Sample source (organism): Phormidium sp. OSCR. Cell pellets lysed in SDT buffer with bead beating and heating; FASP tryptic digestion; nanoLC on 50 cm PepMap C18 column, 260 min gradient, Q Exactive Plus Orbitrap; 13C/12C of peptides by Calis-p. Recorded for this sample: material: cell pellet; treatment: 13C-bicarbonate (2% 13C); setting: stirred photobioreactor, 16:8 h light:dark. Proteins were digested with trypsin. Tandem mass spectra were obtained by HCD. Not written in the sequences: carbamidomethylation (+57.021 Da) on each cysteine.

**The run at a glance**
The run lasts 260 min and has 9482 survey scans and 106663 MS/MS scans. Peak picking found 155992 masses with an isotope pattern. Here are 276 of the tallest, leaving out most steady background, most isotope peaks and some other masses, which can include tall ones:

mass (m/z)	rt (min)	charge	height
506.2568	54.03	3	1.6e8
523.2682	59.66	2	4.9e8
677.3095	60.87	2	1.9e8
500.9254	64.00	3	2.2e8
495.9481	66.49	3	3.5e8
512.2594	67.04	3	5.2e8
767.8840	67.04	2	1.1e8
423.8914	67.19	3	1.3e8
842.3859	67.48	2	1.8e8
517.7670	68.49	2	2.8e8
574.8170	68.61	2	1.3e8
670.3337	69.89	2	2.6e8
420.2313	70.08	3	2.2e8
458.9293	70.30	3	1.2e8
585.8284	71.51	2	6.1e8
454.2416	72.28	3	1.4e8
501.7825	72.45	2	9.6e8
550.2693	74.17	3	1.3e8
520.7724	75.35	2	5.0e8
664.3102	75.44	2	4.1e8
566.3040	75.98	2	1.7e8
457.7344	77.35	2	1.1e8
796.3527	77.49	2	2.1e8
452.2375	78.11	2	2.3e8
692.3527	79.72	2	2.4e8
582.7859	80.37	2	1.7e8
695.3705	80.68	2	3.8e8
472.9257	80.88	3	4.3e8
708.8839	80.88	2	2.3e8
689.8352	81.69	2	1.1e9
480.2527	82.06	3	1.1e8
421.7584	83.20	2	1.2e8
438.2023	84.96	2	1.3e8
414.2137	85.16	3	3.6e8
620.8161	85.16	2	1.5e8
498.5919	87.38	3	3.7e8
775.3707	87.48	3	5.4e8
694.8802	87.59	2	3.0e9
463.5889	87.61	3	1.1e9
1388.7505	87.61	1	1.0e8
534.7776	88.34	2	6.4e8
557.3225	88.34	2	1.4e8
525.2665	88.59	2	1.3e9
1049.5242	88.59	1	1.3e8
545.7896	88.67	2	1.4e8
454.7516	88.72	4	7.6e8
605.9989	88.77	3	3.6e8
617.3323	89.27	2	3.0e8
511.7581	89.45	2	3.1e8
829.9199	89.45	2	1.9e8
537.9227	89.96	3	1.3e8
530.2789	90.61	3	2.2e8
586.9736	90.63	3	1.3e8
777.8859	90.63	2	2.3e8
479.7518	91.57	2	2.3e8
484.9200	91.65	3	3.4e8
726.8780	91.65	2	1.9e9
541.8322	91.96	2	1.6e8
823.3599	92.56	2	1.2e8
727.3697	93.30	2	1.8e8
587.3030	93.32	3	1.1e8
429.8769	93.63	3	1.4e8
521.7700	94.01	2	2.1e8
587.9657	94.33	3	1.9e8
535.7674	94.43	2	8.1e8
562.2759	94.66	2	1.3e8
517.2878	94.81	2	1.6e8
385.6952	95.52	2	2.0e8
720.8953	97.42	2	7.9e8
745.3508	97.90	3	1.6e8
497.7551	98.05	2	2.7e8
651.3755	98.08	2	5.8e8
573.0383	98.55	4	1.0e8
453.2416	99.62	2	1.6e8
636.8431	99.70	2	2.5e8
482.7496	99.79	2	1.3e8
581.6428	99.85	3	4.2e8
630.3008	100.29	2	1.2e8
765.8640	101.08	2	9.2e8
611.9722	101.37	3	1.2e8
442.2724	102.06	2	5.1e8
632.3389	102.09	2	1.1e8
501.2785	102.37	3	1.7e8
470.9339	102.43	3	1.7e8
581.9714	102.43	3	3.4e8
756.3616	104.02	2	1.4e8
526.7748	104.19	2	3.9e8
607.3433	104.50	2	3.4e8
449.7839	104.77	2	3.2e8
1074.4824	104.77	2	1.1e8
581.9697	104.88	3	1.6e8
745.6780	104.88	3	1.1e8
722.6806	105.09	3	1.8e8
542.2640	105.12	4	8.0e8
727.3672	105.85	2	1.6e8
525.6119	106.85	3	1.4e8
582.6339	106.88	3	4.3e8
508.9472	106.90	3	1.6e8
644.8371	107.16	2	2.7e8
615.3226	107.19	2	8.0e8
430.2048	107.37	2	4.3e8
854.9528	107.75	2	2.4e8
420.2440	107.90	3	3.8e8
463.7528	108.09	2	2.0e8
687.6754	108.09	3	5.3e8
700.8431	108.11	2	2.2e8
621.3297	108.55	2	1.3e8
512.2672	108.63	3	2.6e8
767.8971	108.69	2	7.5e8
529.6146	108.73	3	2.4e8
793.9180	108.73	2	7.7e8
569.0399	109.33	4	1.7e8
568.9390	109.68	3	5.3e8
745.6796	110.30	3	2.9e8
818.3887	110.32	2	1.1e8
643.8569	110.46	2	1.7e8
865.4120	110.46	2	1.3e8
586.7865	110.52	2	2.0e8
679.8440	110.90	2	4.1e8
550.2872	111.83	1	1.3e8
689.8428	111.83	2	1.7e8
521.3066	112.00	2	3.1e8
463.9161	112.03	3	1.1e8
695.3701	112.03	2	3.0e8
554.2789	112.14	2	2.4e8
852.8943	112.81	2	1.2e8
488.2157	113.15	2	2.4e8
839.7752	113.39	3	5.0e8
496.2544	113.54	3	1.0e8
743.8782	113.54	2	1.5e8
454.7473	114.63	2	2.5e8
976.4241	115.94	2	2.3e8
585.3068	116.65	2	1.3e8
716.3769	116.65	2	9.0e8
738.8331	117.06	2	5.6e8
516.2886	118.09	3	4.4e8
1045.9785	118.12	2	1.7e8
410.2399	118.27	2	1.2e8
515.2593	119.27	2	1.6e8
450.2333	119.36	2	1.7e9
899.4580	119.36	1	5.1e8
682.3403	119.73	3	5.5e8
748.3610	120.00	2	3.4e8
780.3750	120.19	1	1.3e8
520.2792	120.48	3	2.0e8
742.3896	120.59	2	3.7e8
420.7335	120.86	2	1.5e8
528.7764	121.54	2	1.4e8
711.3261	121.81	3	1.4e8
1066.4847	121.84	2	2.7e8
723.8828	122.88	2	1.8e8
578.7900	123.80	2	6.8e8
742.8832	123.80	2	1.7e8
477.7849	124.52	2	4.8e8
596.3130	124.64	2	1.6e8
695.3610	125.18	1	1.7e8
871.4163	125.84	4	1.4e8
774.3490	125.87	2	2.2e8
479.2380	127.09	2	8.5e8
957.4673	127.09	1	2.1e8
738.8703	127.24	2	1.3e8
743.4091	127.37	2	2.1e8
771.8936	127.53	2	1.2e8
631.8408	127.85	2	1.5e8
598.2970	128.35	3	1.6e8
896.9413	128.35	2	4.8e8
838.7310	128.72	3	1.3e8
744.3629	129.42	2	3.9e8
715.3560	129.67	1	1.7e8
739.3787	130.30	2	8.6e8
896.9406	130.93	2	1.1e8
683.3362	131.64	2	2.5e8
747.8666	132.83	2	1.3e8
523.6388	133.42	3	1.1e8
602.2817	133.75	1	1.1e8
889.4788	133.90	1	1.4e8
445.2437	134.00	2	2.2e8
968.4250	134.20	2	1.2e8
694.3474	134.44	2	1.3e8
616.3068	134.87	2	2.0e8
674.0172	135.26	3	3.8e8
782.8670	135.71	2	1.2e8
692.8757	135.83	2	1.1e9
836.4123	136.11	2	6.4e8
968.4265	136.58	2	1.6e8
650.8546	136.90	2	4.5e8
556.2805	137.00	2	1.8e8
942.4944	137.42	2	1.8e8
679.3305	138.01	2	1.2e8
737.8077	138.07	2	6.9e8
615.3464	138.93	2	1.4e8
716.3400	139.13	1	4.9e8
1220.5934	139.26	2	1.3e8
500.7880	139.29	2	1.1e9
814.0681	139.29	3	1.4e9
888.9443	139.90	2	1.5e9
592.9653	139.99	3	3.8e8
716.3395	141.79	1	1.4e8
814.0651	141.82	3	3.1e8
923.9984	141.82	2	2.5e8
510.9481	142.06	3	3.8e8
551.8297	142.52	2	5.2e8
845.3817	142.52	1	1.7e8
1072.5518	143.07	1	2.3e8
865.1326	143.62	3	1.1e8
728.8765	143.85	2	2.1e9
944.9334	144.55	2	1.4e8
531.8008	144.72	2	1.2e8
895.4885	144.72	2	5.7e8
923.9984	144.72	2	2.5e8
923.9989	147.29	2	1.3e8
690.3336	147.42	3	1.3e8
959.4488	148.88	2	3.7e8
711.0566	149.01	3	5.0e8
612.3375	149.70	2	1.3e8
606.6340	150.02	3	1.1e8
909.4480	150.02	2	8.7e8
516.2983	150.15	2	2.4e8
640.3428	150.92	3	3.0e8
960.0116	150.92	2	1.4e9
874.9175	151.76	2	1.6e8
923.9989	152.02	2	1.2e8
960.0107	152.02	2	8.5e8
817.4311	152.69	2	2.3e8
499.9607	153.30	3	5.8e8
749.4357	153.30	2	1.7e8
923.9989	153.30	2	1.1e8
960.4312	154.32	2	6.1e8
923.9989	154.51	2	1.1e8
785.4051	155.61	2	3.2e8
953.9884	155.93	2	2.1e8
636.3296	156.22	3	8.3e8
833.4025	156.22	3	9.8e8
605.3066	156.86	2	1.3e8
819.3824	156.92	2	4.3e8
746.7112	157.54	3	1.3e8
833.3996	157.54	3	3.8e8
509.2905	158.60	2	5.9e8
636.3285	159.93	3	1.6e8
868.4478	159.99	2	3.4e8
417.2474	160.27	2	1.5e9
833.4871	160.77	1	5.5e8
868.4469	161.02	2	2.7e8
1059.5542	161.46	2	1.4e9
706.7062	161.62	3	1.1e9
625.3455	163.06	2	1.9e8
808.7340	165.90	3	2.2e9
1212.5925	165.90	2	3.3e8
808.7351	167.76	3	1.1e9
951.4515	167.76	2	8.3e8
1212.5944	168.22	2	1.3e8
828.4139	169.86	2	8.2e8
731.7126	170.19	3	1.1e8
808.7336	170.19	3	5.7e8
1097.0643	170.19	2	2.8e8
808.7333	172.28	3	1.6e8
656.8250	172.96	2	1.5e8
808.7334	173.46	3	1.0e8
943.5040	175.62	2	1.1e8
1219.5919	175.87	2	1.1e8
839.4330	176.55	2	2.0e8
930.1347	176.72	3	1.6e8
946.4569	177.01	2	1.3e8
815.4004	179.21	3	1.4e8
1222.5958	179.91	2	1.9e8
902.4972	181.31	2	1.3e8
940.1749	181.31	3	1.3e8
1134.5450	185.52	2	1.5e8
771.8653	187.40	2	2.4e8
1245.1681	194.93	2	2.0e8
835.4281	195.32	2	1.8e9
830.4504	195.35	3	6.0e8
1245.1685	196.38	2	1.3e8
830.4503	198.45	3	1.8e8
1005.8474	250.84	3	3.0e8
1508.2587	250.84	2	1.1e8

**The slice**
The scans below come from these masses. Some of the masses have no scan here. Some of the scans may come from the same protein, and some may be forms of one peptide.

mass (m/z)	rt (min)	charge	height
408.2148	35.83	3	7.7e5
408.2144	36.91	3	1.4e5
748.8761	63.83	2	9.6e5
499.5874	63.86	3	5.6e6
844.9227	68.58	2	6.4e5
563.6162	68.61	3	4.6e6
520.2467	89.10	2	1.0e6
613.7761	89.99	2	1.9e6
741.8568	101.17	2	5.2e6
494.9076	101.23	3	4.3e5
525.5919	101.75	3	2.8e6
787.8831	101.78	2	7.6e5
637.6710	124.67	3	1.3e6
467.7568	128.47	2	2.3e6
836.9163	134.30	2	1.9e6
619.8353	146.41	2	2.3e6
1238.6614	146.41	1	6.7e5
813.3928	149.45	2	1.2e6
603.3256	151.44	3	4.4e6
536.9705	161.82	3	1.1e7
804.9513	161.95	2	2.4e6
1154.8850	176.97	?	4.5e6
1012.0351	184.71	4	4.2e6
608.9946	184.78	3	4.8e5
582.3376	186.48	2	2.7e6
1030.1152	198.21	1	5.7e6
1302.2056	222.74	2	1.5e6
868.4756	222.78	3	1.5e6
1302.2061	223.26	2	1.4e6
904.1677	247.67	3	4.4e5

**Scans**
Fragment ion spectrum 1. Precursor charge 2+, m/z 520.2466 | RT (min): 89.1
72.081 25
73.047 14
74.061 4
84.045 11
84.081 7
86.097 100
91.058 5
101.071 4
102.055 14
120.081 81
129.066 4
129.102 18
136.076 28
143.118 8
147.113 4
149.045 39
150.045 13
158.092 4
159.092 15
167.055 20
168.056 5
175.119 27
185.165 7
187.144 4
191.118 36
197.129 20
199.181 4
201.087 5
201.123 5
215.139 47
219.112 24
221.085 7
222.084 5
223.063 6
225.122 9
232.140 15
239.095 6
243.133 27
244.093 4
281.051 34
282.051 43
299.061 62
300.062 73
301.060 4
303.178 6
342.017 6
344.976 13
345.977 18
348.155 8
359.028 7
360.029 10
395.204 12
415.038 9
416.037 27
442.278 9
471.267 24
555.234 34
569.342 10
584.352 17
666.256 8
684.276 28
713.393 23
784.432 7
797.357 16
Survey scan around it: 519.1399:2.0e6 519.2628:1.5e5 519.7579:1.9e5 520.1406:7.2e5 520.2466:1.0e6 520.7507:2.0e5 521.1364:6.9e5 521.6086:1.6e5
Leading candidate: ELLECYGR
Probability: 99%
Assigned peaks: 84.045 imm(E-H2O), 86.097 imm(L/I), 102.055 a1, 136.076 imm(Y), 158.092 y1-NH3, 175.119 y1, 215.139 a2, 225.122 b2-H2O, 232.140 y2, 243.133 b2, 395.204 y3, 555.234 y4, 684.276 y5, 797.357 y6

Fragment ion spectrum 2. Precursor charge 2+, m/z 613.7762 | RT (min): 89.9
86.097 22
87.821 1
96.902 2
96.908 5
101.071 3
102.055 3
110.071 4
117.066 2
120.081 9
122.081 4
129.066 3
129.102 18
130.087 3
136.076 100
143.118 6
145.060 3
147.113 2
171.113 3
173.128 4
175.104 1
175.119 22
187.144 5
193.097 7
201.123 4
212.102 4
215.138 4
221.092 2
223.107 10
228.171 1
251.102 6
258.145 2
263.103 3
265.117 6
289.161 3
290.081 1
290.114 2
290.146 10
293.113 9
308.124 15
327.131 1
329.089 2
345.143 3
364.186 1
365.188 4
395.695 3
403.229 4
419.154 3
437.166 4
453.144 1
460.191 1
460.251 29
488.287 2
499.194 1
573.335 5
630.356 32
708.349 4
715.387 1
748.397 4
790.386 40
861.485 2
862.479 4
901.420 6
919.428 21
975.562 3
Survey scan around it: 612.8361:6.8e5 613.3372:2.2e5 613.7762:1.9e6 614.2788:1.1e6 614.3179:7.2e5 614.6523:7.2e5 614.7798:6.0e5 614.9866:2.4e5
Leading candidate: SGYECGLGIDR
Probability: 99%
Assigned peaks: 86.097 imm(L/I), 102.055 imm(E), 117.066 a2, 136.076 imm(Y), 143.118 internal-GL-CO, 145.060 b2, 171.113 internal-GL, 175.119 y1, 193.097 internal-GY-CO, 221.092 internal-GY, 265.117 internal-YE-CO, 290.081 internal-EC, 290.114 b3-H2O, 290.146 y2, 293.113 internal-YE, 308.124 b3, 395.695 y7++, 403.229 y3, 419.154 b4-H2O, 437.166 b4, 453.144 internal-YEC, 460.251 y4, 573.335 y5, 630.356 y6, 790.386 y7, 901.420 y8-H2O, 919.428 y8

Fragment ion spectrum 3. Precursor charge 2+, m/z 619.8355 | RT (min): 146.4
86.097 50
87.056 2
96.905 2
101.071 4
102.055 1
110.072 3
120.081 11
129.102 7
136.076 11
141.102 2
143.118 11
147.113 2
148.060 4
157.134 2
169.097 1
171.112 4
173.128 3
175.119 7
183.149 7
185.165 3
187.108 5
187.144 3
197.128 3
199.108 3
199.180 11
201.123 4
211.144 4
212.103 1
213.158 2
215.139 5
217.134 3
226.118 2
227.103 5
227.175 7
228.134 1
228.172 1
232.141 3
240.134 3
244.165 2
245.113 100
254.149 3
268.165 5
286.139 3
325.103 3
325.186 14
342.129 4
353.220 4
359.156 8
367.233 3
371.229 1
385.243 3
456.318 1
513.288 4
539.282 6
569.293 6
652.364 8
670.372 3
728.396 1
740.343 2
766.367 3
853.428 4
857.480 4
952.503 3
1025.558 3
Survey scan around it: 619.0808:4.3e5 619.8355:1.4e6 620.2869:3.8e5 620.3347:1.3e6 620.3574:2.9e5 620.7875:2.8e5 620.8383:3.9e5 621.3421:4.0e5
Leading candidate: ILGTVGEPINPE
Probability: 99%
Assigned peaks: 86.097 imm(L/I), 87.056 imm(N), 102.055 imm(E), 143.118 internal-LG-CO, 148.060 y1, 171.112 internal-LG, 173.128 internal-TV-CO, 183.149 internal-PI-CO, 199.180 a2, 201.123 internal-TV, 211.144 internal-PI, 212.103 internal-NP, 227.103 y2-H2O, 227.175 b2, 228.134 internal-IN, 245.113 y2, 286.139 internal-VGE, 325.186 internal-PIN, 342.129 y3-NH3, 359.156 y3, 367.233 b4-H2O, 371.229 internal-LGTV, 385.243 b4, 569.293 y5, 652.364 b7-H2O, 670.372 b7

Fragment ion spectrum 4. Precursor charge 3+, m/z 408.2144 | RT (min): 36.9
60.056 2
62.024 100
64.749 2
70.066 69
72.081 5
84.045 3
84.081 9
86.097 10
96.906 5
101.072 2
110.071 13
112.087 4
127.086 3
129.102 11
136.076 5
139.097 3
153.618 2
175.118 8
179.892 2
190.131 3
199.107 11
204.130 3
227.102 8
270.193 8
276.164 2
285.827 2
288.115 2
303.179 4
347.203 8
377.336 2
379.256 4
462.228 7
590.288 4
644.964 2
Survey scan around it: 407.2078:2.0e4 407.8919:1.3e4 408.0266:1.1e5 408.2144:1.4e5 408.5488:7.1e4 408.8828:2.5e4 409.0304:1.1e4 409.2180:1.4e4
Leading candidate: RLHPEQDATR
Probability: 99%
Assigned peaks: 70.066 imm(P), 84.045 imm(E-H2O), 86.097 imm(L/I), 101.072 imm(Q), 110.071 imm(H), 112.087 imm(R-NH3), 127.086 b2-NH3++, 175.118 y1, 199.107 internal-PE-CO, 204.130 b3++, 227.102 internal-PE, 270.193 b2, 276.164 y2, 347.203 y3, 379.256 a3, 462.228 y4, 590.288 y5

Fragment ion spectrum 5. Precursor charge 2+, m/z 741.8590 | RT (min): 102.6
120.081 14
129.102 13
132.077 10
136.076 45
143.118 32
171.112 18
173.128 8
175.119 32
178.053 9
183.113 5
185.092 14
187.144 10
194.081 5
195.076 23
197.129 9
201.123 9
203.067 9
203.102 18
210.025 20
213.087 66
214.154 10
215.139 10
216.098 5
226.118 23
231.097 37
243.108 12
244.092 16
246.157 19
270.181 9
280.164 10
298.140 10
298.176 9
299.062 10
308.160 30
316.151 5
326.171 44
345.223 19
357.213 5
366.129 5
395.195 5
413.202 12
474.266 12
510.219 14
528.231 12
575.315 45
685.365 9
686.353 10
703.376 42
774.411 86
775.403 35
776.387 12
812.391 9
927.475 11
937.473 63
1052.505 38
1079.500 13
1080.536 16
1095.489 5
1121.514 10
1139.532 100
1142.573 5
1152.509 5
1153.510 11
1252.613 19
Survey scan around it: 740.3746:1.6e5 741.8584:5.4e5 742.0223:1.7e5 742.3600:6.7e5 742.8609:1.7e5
Leading candidate: ETISDYAQTEVAR
Probability: 99%
Assigned peaks: 136.076 imm(Y), 143.118 internal-VA-CO, 171.112 internal-VA, 173.128 internal-IS-CO, 175.119 y1, 183.113 internal-IS-H2O, 187.144 internal-TI-CO, 197.129 internal-TI-H2O, 201.123 internal-IS, 203.067 internal-SD, 203.102 a2, 213.087 b2-H2O, 215.139 internal-TI, 231.097 b2, 246.157 y2, 298.140 internal-ISD-H2O, 316.151 internal-ISD, 326.171 b3-H2O, 345.223 y3, 366.129 internal-SDY, 413.202 b4-H2O, 474.266 y4, 528.231 b5-H2O, 575.315 y5, 685.365 y6-H2O, 686.353 y6-NH3, 703.376 y6, 774.411 y7, 937.473 y8, 1052.505 y9, 1121.514 y10-H2O, 1139.532 y10, 1252.613 y11

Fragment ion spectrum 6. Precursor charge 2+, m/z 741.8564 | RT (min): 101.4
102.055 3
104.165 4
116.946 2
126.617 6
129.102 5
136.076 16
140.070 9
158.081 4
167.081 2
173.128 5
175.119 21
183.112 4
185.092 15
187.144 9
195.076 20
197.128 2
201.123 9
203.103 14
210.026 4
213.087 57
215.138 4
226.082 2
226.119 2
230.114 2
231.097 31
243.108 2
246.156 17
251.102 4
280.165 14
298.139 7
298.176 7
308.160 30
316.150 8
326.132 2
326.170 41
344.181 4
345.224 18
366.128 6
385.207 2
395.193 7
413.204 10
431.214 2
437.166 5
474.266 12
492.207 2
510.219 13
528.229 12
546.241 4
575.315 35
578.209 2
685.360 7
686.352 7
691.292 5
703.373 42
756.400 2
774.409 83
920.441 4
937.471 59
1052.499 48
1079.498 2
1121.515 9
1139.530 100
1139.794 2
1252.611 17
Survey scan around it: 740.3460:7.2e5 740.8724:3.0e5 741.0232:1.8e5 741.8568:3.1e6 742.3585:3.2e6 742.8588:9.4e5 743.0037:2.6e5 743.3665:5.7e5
Same precursor as scan 5. Recurring here: that scan's y4, y5, y6, y7, y8, y9, y10 and y11.
Leading candidate: ETISDYAQTEVAR
Probability: 99%
Assigned peaks: 102.055 a1, 136.076 imm(Y), 173.128 internal-IS-CO, 175.119 y1, 183.112 internal-IS-H2O, 187.144 internal-TI-CO, 197.128 internal-TI-H2O, 201.123 internal-IS, 203.103 a2, 213.087 b2-H2O, 215.138 internal-TI, 230.114 internal-QT, 231.097 b2, 246.156 y2, 298.139 internal-ISD-H2O, 316.150 internal-ISD, 326.170 b3-H2O, 344.181 b3, 345.224 y3, 366.128 internal-SDY, 413.204 b4-H2O, 431.214 b4, 437.166 internal-SDYA, 474.266 y4, 528.229 b5-H2O, 546.241 b5, 575.315 y5, 685.360 y6-H2O, 686.352 y6-NH3, 691.292 b6-H2O, 703.373 y6, 756.400 y7-H2O, 774.409 y7, 920.441 y8-NH3, 937.471 y8, 1052.499 y9, 1121.515 y10-H2O, 1139.530 y10, 1252.611 y11

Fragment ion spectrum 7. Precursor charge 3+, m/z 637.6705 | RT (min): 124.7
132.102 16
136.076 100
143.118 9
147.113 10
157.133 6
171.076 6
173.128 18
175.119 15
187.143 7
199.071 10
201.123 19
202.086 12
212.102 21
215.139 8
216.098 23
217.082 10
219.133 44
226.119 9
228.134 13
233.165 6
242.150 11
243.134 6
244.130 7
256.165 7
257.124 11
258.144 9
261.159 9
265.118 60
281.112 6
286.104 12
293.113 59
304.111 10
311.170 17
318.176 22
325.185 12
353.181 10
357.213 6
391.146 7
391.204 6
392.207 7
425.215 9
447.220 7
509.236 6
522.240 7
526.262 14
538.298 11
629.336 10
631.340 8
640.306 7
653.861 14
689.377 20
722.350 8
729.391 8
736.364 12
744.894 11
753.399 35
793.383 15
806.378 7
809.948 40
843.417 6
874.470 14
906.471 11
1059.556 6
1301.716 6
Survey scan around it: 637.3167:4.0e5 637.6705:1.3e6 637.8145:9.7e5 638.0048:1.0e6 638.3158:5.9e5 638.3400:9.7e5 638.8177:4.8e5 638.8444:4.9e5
Leading candidate: unidentified

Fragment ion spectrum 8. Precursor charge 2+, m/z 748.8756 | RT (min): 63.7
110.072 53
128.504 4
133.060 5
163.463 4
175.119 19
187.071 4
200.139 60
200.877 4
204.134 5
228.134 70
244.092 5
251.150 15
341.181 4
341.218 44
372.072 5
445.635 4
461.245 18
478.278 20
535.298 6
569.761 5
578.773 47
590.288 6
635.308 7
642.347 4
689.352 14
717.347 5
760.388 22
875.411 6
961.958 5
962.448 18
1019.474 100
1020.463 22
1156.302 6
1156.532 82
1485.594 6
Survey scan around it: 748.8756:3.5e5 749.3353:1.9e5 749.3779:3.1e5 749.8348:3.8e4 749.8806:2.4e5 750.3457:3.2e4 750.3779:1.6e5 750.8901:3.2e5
Leading candidate: NLIHGSDAVETANR
Probability: 99%
Assigned peaks: 110.072 imm(H), 175.119 y1, 187.071 internal-DA, 200.139 a2, 228.134 b2, 251.150 internal-IH, 341.218 b3, 461.245 y4, 478.278 b4, 535.298 b5, 569.761 y11-H2O++, 578.773 y11++, 590.288 y5, 635.308 y12++, 689.352 y6, 760.388 y7, 875.411 y8, 962.448 y9, 1019.474 y10, 1156.532 y11

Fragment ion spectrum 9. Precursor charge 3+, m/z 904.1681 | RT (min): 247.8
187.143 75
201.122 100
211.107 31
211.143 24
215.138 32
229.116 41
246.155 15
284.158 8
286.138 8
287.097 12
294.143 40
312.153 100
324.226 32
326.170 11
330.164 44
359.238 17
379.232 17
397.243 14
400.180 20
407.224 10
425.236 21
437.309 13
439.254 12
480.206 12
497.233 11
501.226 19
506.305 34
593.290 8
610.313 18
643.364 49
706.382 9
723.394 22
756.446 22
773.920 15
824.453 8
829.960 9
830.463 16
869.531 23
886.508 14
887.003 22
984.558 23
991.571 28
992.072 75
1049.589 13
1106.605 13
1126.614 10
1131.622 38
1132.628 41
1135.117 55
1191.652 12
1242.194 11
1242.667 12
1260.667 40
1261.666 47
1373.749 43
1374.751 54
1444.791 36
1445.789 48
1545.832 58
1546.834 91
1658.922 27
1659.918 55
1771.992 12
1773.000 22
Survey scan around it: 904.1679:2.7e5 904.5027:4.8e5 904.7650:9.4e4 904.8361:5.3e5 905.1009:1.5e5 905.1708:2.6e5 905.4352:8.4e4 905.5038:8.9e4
Leading candidate: EVTLGNDPILLTALEFDLLHFLAR
Probability: 99%
Assigned peaks: 187.143 internal-TL-CO, 201.122 a2, 211.107 b2-H2O, 211.143 internal-PI, 215.138 internal-TL, 229.116 b2, 246.155 y2, 287.097 internal-GND, 312.153 b3-H2O, 324.226 internal-PIL, 326.170 internal-DPI, 330.164 b3, 359.238 y3, 400.180 internal-LGND, 425.236 b4-H2O, 437.309 internal-PILL, 439.254 internal-DPIL, 506.305 y4, 643.364 y5, 756.446 y6, 829.960 y14++, 830.463 y14++ iso1, 869.531 y7, 886.508 y15++, 887.003 y15++ iso1, 984.558 y8, 991.571 y17++, 1131.622 y9, 1132.628 y9 iso1, 1260.667 y10, 1261.666 y10 iso1, 1373.749 y11, 1374.751 y11 iso1, 1444.791 y12, 1445.789 y12 iso1, 1545.832 y13, 1546.834 y13 iso1, 1658.922 y14, 1771.992 y15, 1773.000 y15 iso1

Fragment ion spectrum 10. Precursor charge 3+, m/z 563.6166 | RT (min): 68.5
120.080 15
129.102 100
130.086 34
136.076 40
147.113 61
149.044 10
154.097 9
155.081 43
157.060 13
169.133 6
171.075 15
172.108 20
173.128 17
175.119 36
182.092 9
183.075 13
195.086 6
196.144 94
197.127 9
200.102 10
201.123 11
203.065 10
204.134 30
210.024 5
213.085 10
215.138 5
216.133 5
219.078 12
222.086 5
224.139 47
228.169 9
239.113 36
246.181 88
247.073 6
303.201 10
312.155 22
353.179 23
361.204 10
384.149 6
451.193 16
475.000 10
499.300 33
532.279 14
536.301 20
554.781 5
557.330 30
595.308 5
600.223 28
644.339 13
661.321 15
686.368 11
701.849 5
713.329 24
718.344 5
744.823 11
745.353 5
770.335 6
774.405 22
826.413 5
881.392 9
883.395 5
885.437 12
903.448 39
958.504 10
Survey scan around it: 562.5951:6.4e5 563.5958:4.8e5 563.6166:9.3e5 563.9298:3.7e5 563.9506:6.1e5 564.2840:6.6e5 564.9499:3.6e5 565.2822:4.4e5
Leading candidate: QASDTDLGSKEPVDVK
Probability: 99%
Assigned peaks: 129.102 y1-H2O, 130.086 y1-NH3, 147.113 y1, 172.108 a2, 182.092 b2-H2O, 183.075 b2-NH3, 200.102 b2, 228.169 y2-H2O, 246.181 y2, 312.155 internal-PVD, 361.204 y3, 384.149 b4-H2O, 536.301 y10++, 557.330 y5, 600.223 b6-H2O, 644.339 y12++, 686.368 y6, 701.849 y13++, 713.329 b14-H2O++, 770.335 b8-H2O, 958.504 y9

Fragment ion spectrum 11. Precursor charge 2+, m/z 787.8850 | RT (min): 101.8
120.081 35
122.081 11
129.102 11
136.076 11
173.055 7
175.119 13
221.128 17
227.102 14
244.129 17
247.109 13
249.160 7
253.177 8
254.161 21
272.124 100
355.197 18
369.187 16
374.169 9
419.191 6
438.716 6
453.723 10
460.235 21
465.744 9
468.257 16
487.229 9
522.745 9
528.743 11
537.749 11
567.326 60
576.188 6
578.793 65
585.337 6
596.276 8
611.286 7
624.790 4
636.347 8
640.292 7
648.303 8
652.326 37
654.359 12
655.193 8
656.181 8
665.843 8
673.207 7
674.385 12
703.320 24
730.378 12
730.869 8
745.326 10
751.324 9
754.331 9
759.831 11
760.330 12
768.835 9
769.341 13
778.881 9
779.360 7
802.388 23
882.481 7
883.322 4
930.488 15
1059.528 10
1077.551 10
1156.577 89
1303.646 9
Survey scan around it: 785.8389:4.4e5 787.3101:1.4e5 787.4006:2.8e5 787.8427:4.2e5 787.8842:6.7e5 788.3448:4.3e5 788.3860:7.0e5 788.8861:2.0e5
Leading candidate: DGVFPEKVNEGRPM
Probability: 99%
Assigned peaks: 120.081 imm(F), 173.055 b2, 227.102 internal-PE, 244.129 a3, 247.109 y2, 254.161 internal-RP, 272.124 b3, 355.197 internal-PEK, 374.169 internal-FPE, 419.191 b4, 460.235 y4, 465.744 y8++, 578.793 y10++, 652.326 y11++, 703.320 y6, 730.378 y13++, 778.881 p-H2O++, 802.388 y7, 930.488 y8, 1059.528 y9, 1156.577 y10, 1303.646 y11

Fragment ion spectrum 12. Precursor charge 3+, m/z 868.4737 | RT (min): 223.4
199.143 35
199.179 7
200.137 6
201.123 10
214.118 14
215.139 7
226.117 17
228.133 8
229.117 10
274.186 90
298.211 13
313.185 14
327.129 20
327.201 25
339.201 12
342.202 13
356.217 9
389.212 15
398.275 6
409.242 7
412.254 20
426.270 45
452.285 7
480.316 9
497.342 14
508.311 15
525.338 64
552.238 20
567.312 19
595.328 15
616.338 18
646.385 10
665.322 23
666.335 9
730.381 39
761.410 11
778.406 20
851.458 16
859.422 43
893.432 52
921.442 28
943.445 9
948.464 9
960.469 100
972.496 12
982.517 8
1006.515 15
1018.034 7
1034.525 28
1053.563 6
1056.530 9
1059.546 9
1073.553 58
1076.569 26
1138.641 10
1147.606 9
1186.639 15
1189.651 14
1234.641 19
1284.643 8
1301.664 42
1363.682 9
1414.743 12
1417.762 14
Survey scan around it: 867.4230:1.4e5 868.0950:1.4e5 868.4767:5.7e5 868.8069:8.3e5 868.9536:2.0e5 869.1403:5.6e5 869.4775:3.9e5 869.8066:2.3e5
Leading candidate: VVVNLPNDPQLIDILTENNLDVR
Probability: 99%
Assigned peaks: 199.143 b2, 200.137 internal-NL-CO, 201.123 internal-ID-CO, 214.118 internal-VN, 215.139 internal-LT, 226.117 internal-PQ, 228.133 internal-NL, 229.117 internal-ID, 274.186 y2, 298.211 b3, 313.185 internal-VVN, 327.129 internal-PND, 327.201 internal-VNL, 339.201 internal-PQL, 342.202 internal-LID, 389.212 y3, 412.254 b4, 426.270 internal-VVNL, 452.285 internal-PQLI, 497.342 a5, 508.311 b5-NH3, 525.338 b5, 552.238 internal-PNDPQ, 567.312 internal-PQLID, 616.338 y5, 665.322 internal-PNDPQL, 730.381 y6, 851.458 b8, 859.422 y7, 943.445 y8-NH3, 960.469 y8, 1056.530 y9-NH3, 1059.546 b10-NH3, 1073.553 y9, 1076.569 b10, 1186.639 y10, 1189.651 b11, 1284.643 y11-NH3, 1301.664 y11, 1414.743 y12, 1417.762 b13

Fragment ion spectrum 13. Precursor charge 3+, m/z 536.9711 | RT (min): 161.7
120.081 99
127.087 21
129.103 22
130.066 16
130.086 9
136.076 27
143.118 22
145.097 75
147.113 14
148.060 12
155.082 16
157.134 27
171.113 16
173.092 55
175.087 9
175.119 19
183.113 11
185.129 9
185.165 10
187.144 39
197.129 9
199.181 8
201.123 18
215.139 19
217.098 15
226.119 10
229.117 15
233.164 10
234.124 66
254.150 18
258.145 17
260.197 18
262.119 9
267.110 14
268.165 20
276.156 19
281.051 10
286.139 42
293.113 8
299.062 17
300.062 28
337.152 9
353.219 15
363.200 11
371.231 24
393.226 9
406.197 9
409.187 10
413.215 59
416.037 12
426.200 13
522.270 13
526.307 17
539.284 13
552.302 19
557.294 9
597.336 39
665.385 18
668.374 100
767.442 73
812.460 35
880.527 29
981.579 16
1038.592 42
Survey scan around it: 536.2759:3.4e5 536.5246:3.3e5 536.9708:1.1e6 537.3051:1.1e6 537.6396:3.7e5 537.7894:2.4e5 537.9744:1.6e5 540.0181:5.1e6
Leading candidate: ATLDGLGTLVAAIHEK
Probability: 99%
Assigned peaks: 129.103 y1-H2O, 130.086 y1-NH3, 143.118 internal-GL-CO, 145.097 a2, 147.113 y1, 155.082 b2-H2O, 157.134 internal-AI-CO, 171.113 internal-GL, 173.092 b2, 185.129 internal-AI, 187.144 internal-TL-CO, 197.129 internal-TL-H2O, 201.123 internal-LD-CO, 215.139 internal-TL, 229.117 internal-LD, 258.145 y2-H2O, 267.110 internal-HE, 268.165 b3-H2O, 276.156 y2, 286.139 internal-LDG, 371.231 internal-GTLV, 393.226 internal-AAIH, 413.215 y3, 597.336 y5, 668.374 y6, 767.442 y7, 880.527 y8, 981.579 y9, 1038.592 y10

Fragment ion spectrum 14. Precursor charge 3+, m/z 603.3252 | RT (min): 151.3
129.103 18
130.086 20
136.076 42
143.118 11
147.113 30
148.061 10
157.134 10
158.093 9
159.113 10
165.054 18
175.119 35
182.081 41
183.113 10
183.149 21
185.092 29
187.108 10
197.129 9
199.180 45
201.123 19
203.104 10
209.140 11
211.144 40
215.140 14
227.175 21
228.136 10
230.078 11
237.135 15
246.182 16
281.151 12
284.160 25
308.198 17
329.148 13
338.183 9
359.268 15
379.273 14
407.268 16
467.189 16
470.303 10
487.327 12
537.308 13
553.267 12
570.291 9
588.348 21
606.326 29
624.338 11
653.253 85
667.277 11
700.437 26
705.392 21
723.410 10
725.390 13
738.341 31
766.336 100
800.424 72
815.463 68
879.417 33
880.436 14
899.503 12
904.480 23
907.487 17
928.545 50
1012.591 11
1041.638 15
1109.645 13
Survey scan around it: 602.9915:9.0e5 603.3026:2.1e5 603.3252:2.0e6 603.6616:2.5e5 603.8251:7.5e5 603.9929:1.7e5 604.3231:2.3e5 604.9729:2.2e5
Leading candidate: HVDDEGILLDNVQLVK selected as M+1
Probability: 99%
Assigned peaks: 129.103 y1-H2O, 130.086 y1-NH3, 147.113 y1, 209.140 a2, 237.135 b2, 246.182 y2, 329.148 internal-DNV, 359.268 y3, 467.189 b4, 470.303 y4-NH3, 487.327 y4, 653.253 b6, 700.437 y6, 738.341 a7, 766.336 b7, 815.463 y7, 879.417 b8, 928.545 y8, 1041.638 y9

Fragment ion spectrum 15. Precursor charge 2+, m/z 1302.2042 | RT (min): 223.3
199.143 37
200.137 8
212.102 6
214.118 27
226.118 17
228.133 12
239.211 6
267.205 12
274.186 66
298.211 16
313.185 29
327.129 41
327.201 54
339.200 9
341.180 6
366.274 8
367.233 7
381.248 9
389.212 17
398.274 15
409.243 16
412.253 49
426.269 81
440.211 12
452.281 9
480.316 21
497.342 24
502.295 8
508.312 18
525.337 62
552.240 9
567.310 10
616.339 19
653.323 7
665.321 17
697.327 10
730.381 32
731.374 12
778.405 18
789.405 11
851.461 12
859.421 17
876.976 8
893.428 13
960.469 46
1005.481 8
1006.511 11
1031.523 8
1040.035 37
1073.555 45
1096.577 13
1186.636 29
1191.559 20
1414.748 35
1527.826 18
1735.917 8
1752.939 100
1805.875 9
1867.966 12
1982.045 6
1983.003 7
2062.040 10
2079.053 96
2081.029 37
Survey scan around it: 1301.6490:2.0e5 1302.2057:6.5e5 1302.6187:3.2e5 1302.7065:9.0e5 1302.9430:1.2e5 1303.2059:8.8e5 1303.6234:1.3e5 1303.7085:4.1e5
Same neutral mass as scan 12, in a different charge state and at about the same time. Shared peaks include scan 12's y3, y5, y6, y7, y8, y9, y10 and y12.
Leading candidate: VVVNLPNDPQLIDILTENNLDVR
Probability: 99%
Assigned peaks: 199.143 b2, 200.137 internal-NL-CO, 212.102 internal-PN, 214.118 internal-VN, 226.118 internal-PQ, 228.133 internal-NL, 274.186 y2, 298.211 b3, 313.185 internal-VVN, 327.129 internal-PND, 327.201 internal-VNL, 339.200 internal-PQL, 389.212 y3, 412.253 b4, 426.269 internal-VVNL, 440.211 internal-LPND, 452.281 internal-PQLI, 497.342 a5, 502.295 y4, 508.312 b5-NH3, 525.337 b5, 552.240 internal-PNDPQ, 567.310 internal-PQLID, 616.339 y5, 665.321 internal-PNDPQL, 730.381 y6, 851.461 b8, 859.421 y7, 876.976 y15++, 960.469 y8, 1031.523 y18-NH3++, 1040.035 y18++, 1073.555 y9, 1096.577 y19++, 1186.636 y10, 1414.748 y12, 1527.826 y13, 1735.917 y15-NH3, 1752.939 y15, 1867.966 y16, 2062.040 y18-NH3, 2079.053 y18

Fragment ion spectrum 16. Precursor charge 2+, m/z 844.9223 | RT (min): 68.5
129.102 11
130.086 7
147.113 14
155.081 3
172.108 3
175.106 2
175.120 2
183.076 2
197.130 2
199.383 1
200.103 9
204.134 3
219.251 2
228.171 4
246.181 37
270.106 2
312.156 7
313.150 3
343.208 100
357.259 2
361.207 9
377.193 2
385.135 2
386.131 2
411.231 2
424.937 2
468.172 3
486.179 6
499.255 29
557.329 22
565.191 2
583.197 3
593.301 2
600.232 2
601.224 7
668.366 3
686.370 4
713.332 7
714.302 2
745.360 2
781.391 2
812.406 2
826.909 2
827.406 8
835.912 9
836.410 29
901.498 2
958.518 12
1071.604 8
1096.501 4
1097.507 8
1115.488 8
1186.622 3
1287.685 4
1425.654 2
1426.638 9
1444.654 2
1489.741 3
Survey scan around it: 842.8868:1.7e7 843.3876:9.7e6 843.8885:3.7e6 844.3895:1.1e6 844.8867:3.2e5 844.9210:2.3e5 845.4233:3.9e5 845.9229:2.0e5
Same neutral mass as scan 10, in a different charge state and at about the same time. Recurring here: scan 10's b2, y1, y2, y3, y5, y6 and y9.
Leading candidate: QASDTDLGSKEPVDVK
Probability: 99%
Assigned peaks: 129.102 y1-H2O, 130.086 y1-NH3, 147.113 y1, 172.108 a2, 183.076 b2-NH3, 197.130 internal-PV, 200.103 b2, 228.171 y2-H2O, 246.181 y2, 270.106 b3-NH3, 312.156 internal-PVD, 361.207 y3, 385.135 b4-NH3, 486.179 b5-NH3, 557.329 y5, 668.366 y6-H2O, 686.370 y6, 713.332 b14-H2O++, 835.912 p-H2O++, 836.410 p-NH3++, 901.498 y8, 958.518 y9, 1071.604 y10, 1115.488 b11-NH3, 1186.622 y11, 1287.685 y12, 1425.654 b14-H2O, 1426.638 b14-NH3, 1489.741 y14

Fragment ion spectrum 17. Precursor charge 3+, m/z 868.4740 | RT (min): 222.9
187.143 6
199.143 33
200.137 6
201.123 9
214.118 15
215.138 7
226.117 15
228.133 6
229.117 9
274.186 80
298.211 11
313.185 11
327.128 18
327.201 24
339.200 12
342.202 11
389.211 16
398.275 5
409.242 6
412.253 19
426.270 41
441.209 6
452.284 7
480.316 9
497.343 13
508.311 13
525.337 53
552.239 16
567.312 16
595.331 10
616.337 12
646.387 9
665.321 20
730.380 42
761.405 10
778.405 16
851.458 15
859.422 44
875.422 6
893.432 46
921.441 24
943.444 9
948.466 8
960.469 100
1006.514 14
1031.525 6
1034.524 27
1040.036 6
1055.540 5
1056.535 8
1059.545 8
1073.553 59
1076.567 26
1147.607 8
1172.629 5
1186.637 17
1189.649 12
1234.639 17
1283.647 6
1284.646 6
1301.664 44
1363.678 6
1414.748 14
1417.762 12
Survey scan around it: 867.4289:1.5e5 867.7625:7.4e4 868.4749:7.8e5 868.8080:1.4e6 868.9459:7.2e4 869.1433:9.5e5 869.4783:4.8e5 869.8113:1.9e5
Same precursor as scan 12. Recurring here: scan 12's y5, y6, y7, y8, y9, y10, y11 and y12.
Leading candidate: VVVNLPNDPQLIDILTENNLDVR
Probability: 99%
Assigned peaks: 187.143 internal-LT-CO, 199.143 b2, 200.137 internal-NL-CO, 201.123 internal-ID-CO, 214.118 internal-VN, 215.138 internal-LT, 226.117 internal-PQ, 228.133 internal-NL, 229.117 internal-ID, 274.186 y2, 298.211 b3, 313.185 internal-VVN, 327.128 internal-PND, 327.201 internal-VNL, 339.200 internal-PQL, 342.202 internal-LID, 389.211 y3, 412.253 b4, 426.270 internal-VVNL, 452.284 internal-PQLI, 497.343 a5, 508.311 b5-NH3, 525.337 b5, 552.239 internal-PNDPQ, 567.312 internal-PQLID, 616.337 y5, 665.321 internal-PNDPQL, 730.380 y6, 851.458 b8, 859.422 y7, 943.444 y8-NH3, 960.469 y8, 1031.525 y18-NH3++, 1040.036 y18++, 1055.540 y9-H2O, 1056.535 y9-NH3, 1059.545 b10-NH3, 1073.553 y9, 1076.567 b10, 1172.629 b11-NH3, 1186.637 y10, 1189.649 b11, 1283.647 y11-H2O, 1284.646 y11-NH3, 1301.664 y11, 1414.748 y12, 1417.762 b13

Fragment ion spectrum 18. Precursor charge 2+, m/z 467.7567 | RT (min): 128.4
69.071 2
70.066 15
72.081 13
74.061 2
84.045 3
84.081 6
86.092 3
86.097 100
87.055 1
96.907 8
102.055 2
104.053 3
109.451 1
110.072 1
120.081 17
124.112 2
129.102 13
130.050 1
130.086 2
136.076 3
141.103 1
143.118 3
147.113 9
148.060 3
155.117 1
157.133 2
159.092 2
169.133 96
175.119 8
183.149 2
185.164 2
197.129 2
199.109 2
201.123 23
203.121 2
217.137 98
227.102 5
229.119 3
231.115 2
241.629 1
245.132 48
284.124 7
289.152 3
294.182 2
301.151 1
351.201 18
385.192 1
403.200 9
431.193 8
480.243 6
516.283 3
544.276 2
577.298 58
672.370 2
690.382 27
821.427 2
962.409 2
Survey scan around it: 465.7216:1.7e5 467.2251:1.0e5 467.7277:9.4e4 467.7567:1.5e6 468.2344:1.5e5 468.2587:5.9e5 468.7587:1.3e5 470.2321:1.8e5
Leading candidate: LMLPEGFK
Probability: 99%
Assigned peaks: 70.066 imm(P), 84.045 imm(E-H2O), 84.081 imm(K-NH3), 86.097 imm(L/I), 102.055 imm(E), 104.053 imm(M), 120.081 imm(F), 129.102 y1-H2O, 130.086 y1-NH3, 147.113 y1, 199.109 internal-PE-CO, 217.137 a2, 227.102 internal-PE, 245.132 b2, 284.124 internal-PEG, 289.152 y5++, 294.182 y2, 351.201 y3, 431.193 internal-PEGF, 480.243 y4, 577.298 y5, 672.370 y6-H2O, 690.382 y6, 821.427 y7

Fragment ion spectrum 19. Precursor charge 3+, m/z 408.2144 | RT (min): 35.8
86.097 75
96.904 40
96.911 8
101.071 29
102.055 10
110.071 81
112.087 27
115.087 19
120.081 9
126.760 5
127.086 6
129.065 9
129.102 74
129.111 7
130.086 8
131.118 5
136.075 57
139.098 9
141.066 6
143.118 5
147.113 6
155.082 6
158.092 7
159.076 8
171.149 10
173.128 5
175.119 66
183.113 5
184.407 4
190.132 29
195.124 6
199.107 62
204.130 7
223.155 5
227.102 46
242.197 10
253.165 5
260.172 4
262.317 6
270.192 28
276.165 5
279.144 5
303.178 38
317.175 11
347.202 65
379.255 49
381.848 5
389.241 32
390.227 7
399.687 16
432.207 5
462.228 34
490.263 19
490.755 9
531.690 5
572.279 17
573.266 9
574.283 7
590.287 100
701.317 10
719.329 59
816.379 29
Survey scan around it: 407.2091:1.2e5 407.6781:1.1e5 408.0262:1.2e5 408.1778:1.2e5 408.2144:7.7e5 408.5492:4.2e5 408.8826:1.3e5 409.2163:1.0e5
The same precursor as scan 4. The peaks in common include scan 4's b2, b3++, y1, y2, y3, y4 and y5.
Leading candidate: RLHPEQDATR
Probability: 99%
Assigned peaks: 86.097 imm(L/I), 101.071 imm(Q), 102.055 imm(E), 110.071 imm(H), 112.087 imm(R-NH3), 127.086 b2-NH3++, 129.111 a1, 158.092 y1-NH3, 175.119 y1, 195.124 b3-H2O++, 199.107 internal-PE-CO, 204.130 b3++, 227.102 internal-PE, 242.197 a2, 253.165 b2-NH3, 270.192 b2, 276.165 y2, 317.175 b5++, 347.202 y3, 379.255 a3, 389.241 b3-H2O, 390.227 b3-NH3, 399.687 y7-H2O++, 462.228 y4, 572.279 y5-H2O, 573.266 y5-NH3, 590.287 y5, 701.317 y6-H2O, 719.329 y6, 816.379 y7

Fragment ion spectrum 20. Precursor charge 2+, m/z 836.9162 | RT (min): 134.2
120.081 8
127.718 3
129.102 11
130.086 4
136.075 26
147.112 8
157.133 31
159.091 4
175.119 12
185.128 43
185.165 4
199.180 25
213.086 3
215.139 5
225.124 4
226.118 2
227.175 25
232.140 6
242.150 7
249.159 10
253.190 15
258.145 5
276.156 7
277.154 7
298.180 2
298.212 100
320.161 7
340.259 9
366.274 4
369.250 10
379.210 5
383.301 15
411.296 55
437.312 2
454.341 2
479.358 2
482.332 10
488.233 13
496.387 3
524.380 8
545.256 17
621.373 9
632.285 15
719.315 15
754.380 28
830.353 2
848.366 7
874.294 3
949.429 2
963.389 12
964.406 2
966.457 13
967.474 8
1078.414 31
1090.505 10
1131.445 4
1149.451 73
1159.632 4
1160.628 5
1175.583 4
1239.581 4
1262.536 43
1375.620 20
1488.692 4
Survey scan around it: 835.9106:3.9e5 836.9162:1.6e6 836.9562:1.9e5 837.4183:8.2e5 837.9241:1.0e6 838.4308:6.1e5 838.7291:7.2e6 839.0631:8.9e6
Leading candidate: AIILLADDESSGPDEK
Probability: 99%
Assigned peaks: 129.102 y1-H2O, 130.086 y1-NH3, 147.112 y1, 157.133 a2, 185.128 b2, 199.180 internal-II-CO, 213.086 internal-PD, 227.175 internal-II, 258.145 y2-H2O, 276.156 y2, 298.212 b3, 340.259 internal-IIL, 383.301 a4, 411.296 b4, 488.233 y4, 496.387 a5, 524.380 b5, 545.256 y5, 632.285 y6, 719.315 y7, 830.353 y8-H2O, 848.366 y8, 963.389 y9, 1078.414 y10, 1131.445 y11-H2O, 1149.451 y11, 1262.536 y12, 1375.620 y13, 1488.692 y14

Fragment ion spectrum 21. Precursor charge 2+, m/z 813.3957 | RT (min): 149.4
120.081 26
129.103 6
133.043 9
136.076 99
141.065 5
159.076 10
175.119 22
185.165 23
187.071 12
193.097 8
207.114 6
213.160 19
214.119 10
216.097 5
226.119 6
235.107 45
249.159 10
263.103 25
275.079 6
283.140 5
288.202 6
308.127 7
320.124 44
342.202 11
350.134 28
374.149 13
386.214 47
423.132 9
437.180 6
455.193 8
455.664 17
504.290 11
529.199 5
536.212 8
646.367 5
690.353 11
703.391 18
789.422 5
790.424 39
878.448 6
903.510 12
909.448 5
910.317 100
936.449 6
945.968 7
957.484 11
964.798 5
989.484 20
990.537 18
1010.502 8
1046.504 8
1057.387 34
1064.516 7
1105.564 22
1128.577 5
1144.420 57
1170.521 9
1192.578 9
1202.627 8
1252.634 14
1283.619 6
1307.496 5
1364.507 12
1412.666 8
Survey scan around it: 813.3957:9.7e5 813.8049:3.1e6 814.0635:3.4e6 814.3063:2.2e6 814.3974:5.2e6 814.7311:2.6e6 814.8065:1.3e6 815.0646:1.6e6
Leading candidate: VNCFDSLSGGAMVLR
Probability: 99%
Assigned peaks: 120.081 imm(F), 133.043 imm(C(cam)), 175.119 y1, 214.119 b2, 288.202 y2, 374.149 b3, 423.132 internal-CFD, 646.367 y6, 703.391 y7, 790.424 y8, 903.510 y9, 990.537 y10, 1105.564 y11, 1252.634 y12, 1412.666 y13
Likely also present: GEYLSASQLDALQQM[+15.9949]VADSNKR (3+), giving 187.071 b2, 350.134 b3, 504.290 y4, 690.353 y6, 789.422 y7, 936.449 y8, 1064.516 y9, 1192.578 y10

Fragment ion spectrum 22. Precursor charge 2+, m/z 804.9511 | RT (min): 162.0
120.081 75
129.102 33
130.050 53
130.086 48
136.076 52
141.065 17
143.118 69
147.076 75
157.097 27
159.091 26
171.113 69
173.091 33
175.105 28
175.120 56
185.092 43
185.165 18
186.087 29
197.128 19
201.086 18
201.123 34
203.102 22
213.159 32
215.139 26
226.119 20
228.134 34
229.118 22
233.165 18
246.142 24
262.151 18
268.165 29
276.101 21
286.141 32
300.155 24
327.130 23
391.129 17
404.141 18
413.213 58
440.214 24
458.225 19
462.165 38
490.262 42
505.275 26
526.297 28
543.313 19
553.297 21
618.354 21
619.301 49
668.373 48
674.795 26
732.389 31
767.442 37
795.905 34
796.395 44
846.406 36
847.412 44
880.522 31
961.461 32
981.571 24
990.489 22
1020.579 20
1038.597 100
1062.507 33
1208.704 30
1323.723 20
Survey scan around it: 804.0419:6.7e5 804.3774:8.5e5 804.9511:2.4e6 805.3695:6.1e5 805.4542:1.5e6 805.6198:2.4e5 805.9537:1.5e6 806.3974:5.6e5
The same neutral mass as scan 13, at another charge and at about the same time. The peaks in common include scan 13's b2, y3, y6, y7, y8, y9 and y10.
Leading candidate: ATLDGLGTLVAAIHEK
Probability: 99%
Assigned peaks: 129.102 y1-H2O, 130.086 y1-NH3, 173.091 b2, 228.134 internal-GLG, 268.165 b3-H2O, 286.141 internal-LDG, 413.213 y3, 440.214 b5-H2O, 458.225 b5, 526.297 y4, 553.297 b6-H2O, 668.373 y6, 767.442 y7, 880.522 y8, 981.571 y9, 1020.579 y10-H2O, 1038.597 y10, 1208.704 y12, 1323.723 y13

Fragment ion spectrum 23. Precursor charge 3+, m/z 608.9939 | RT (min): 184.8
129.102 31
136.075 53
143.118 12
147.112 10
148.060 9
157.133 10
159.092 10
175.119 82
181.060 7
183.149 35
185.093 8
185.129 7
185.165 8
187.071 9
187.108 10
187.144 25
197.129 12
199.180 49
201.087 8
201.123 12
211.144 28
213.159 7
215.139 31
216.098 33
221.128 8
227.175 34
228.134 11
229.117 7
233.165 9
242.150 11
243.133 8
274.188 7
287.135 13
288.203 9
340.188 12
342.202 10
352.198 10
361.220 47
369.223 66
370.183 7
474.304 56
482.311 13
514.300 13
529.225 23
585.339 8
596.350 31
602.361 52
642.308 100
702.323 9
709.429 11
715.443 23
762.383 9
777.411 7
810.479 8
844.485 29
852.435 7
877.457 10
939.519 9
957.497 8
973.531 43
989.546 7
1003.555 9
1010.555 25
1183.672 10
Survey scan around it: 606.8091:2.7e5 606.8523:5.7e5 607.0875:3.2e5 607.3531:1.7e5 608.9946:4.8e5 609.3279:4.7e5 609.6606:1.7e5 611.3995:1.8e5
Leading candidate: SQALACAIAETLNIPPR
Probability: 99%
Assigned peaks: 175.119 y1, 216.098 b2, 287.135 b3, 352.198 y3-NH3, 369.223 y3, 482.311 y4, 596.350 y5, 702.323 b7, 709.429 y6, 810.479 y7, 939.519 y8, 1010.555 y9

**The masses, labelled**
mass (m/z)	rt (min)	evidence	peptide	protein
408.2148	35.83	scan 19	RLHPEQDATR	-
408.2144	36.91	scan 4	RLHPEQDATR	-
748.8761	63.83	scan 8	NLIHGSDAVETANR	-
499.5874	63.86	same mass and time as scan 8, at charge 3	NLIHGSDAVETANR	-
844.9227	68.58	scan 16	QASDTDLGSKEPVDVK	-
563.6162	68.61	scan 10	QASDTDLGSKEPVDVK	-
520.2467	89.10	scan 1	ELLECYGR	-
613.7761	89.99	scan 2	SGYECGLGIDR	-
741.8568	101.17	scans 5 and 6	ETISDYAQTEVAR	-
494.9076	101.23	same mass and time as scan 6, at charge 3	ETISDYAQTEVAR	-
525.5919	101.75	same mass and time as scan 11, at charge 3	DGVFPEKVNEGRPM	-
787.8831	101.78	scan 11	DGVFPEKVNEGRPM	-
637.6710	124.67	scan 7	unknown	-
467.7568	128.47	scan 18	LMLPEGFK	-
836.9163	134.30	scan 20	AIILLADDESSGPDEK	-
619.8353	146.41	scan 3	ILGTVGEPINPE	acsA
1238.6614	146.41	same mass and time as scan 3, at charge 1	ILGTVGEPINPE	acsA
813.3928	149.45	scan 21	VNCFDSLSGGAMVLR	-
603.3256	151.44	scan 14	HVDDEGILLDNVQLVK selected as M+1	-
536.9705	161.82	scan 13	ATLDGLGTLVAAIHEK	-
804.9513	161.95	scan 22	ATLDGLGTLVAAIHEK	-
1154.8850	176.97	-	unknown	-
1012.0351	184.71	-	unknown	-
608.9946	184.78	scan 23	SQALACAIAETLNIPPR	-
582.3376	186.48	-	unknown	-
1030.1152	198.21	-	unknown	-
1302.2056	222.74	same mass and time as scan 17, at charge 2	VVVNLPNDPQLIDILTENNLDVR	-
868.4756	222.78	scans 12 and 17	VVVNLPNDPQLIDILTENNLDVR	-
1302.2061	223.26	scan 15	VVVNLPNDPQLIDILTENNLDVR	-
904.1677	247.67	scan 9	EVTLGNDPILLTALEFDLLHFLAR	-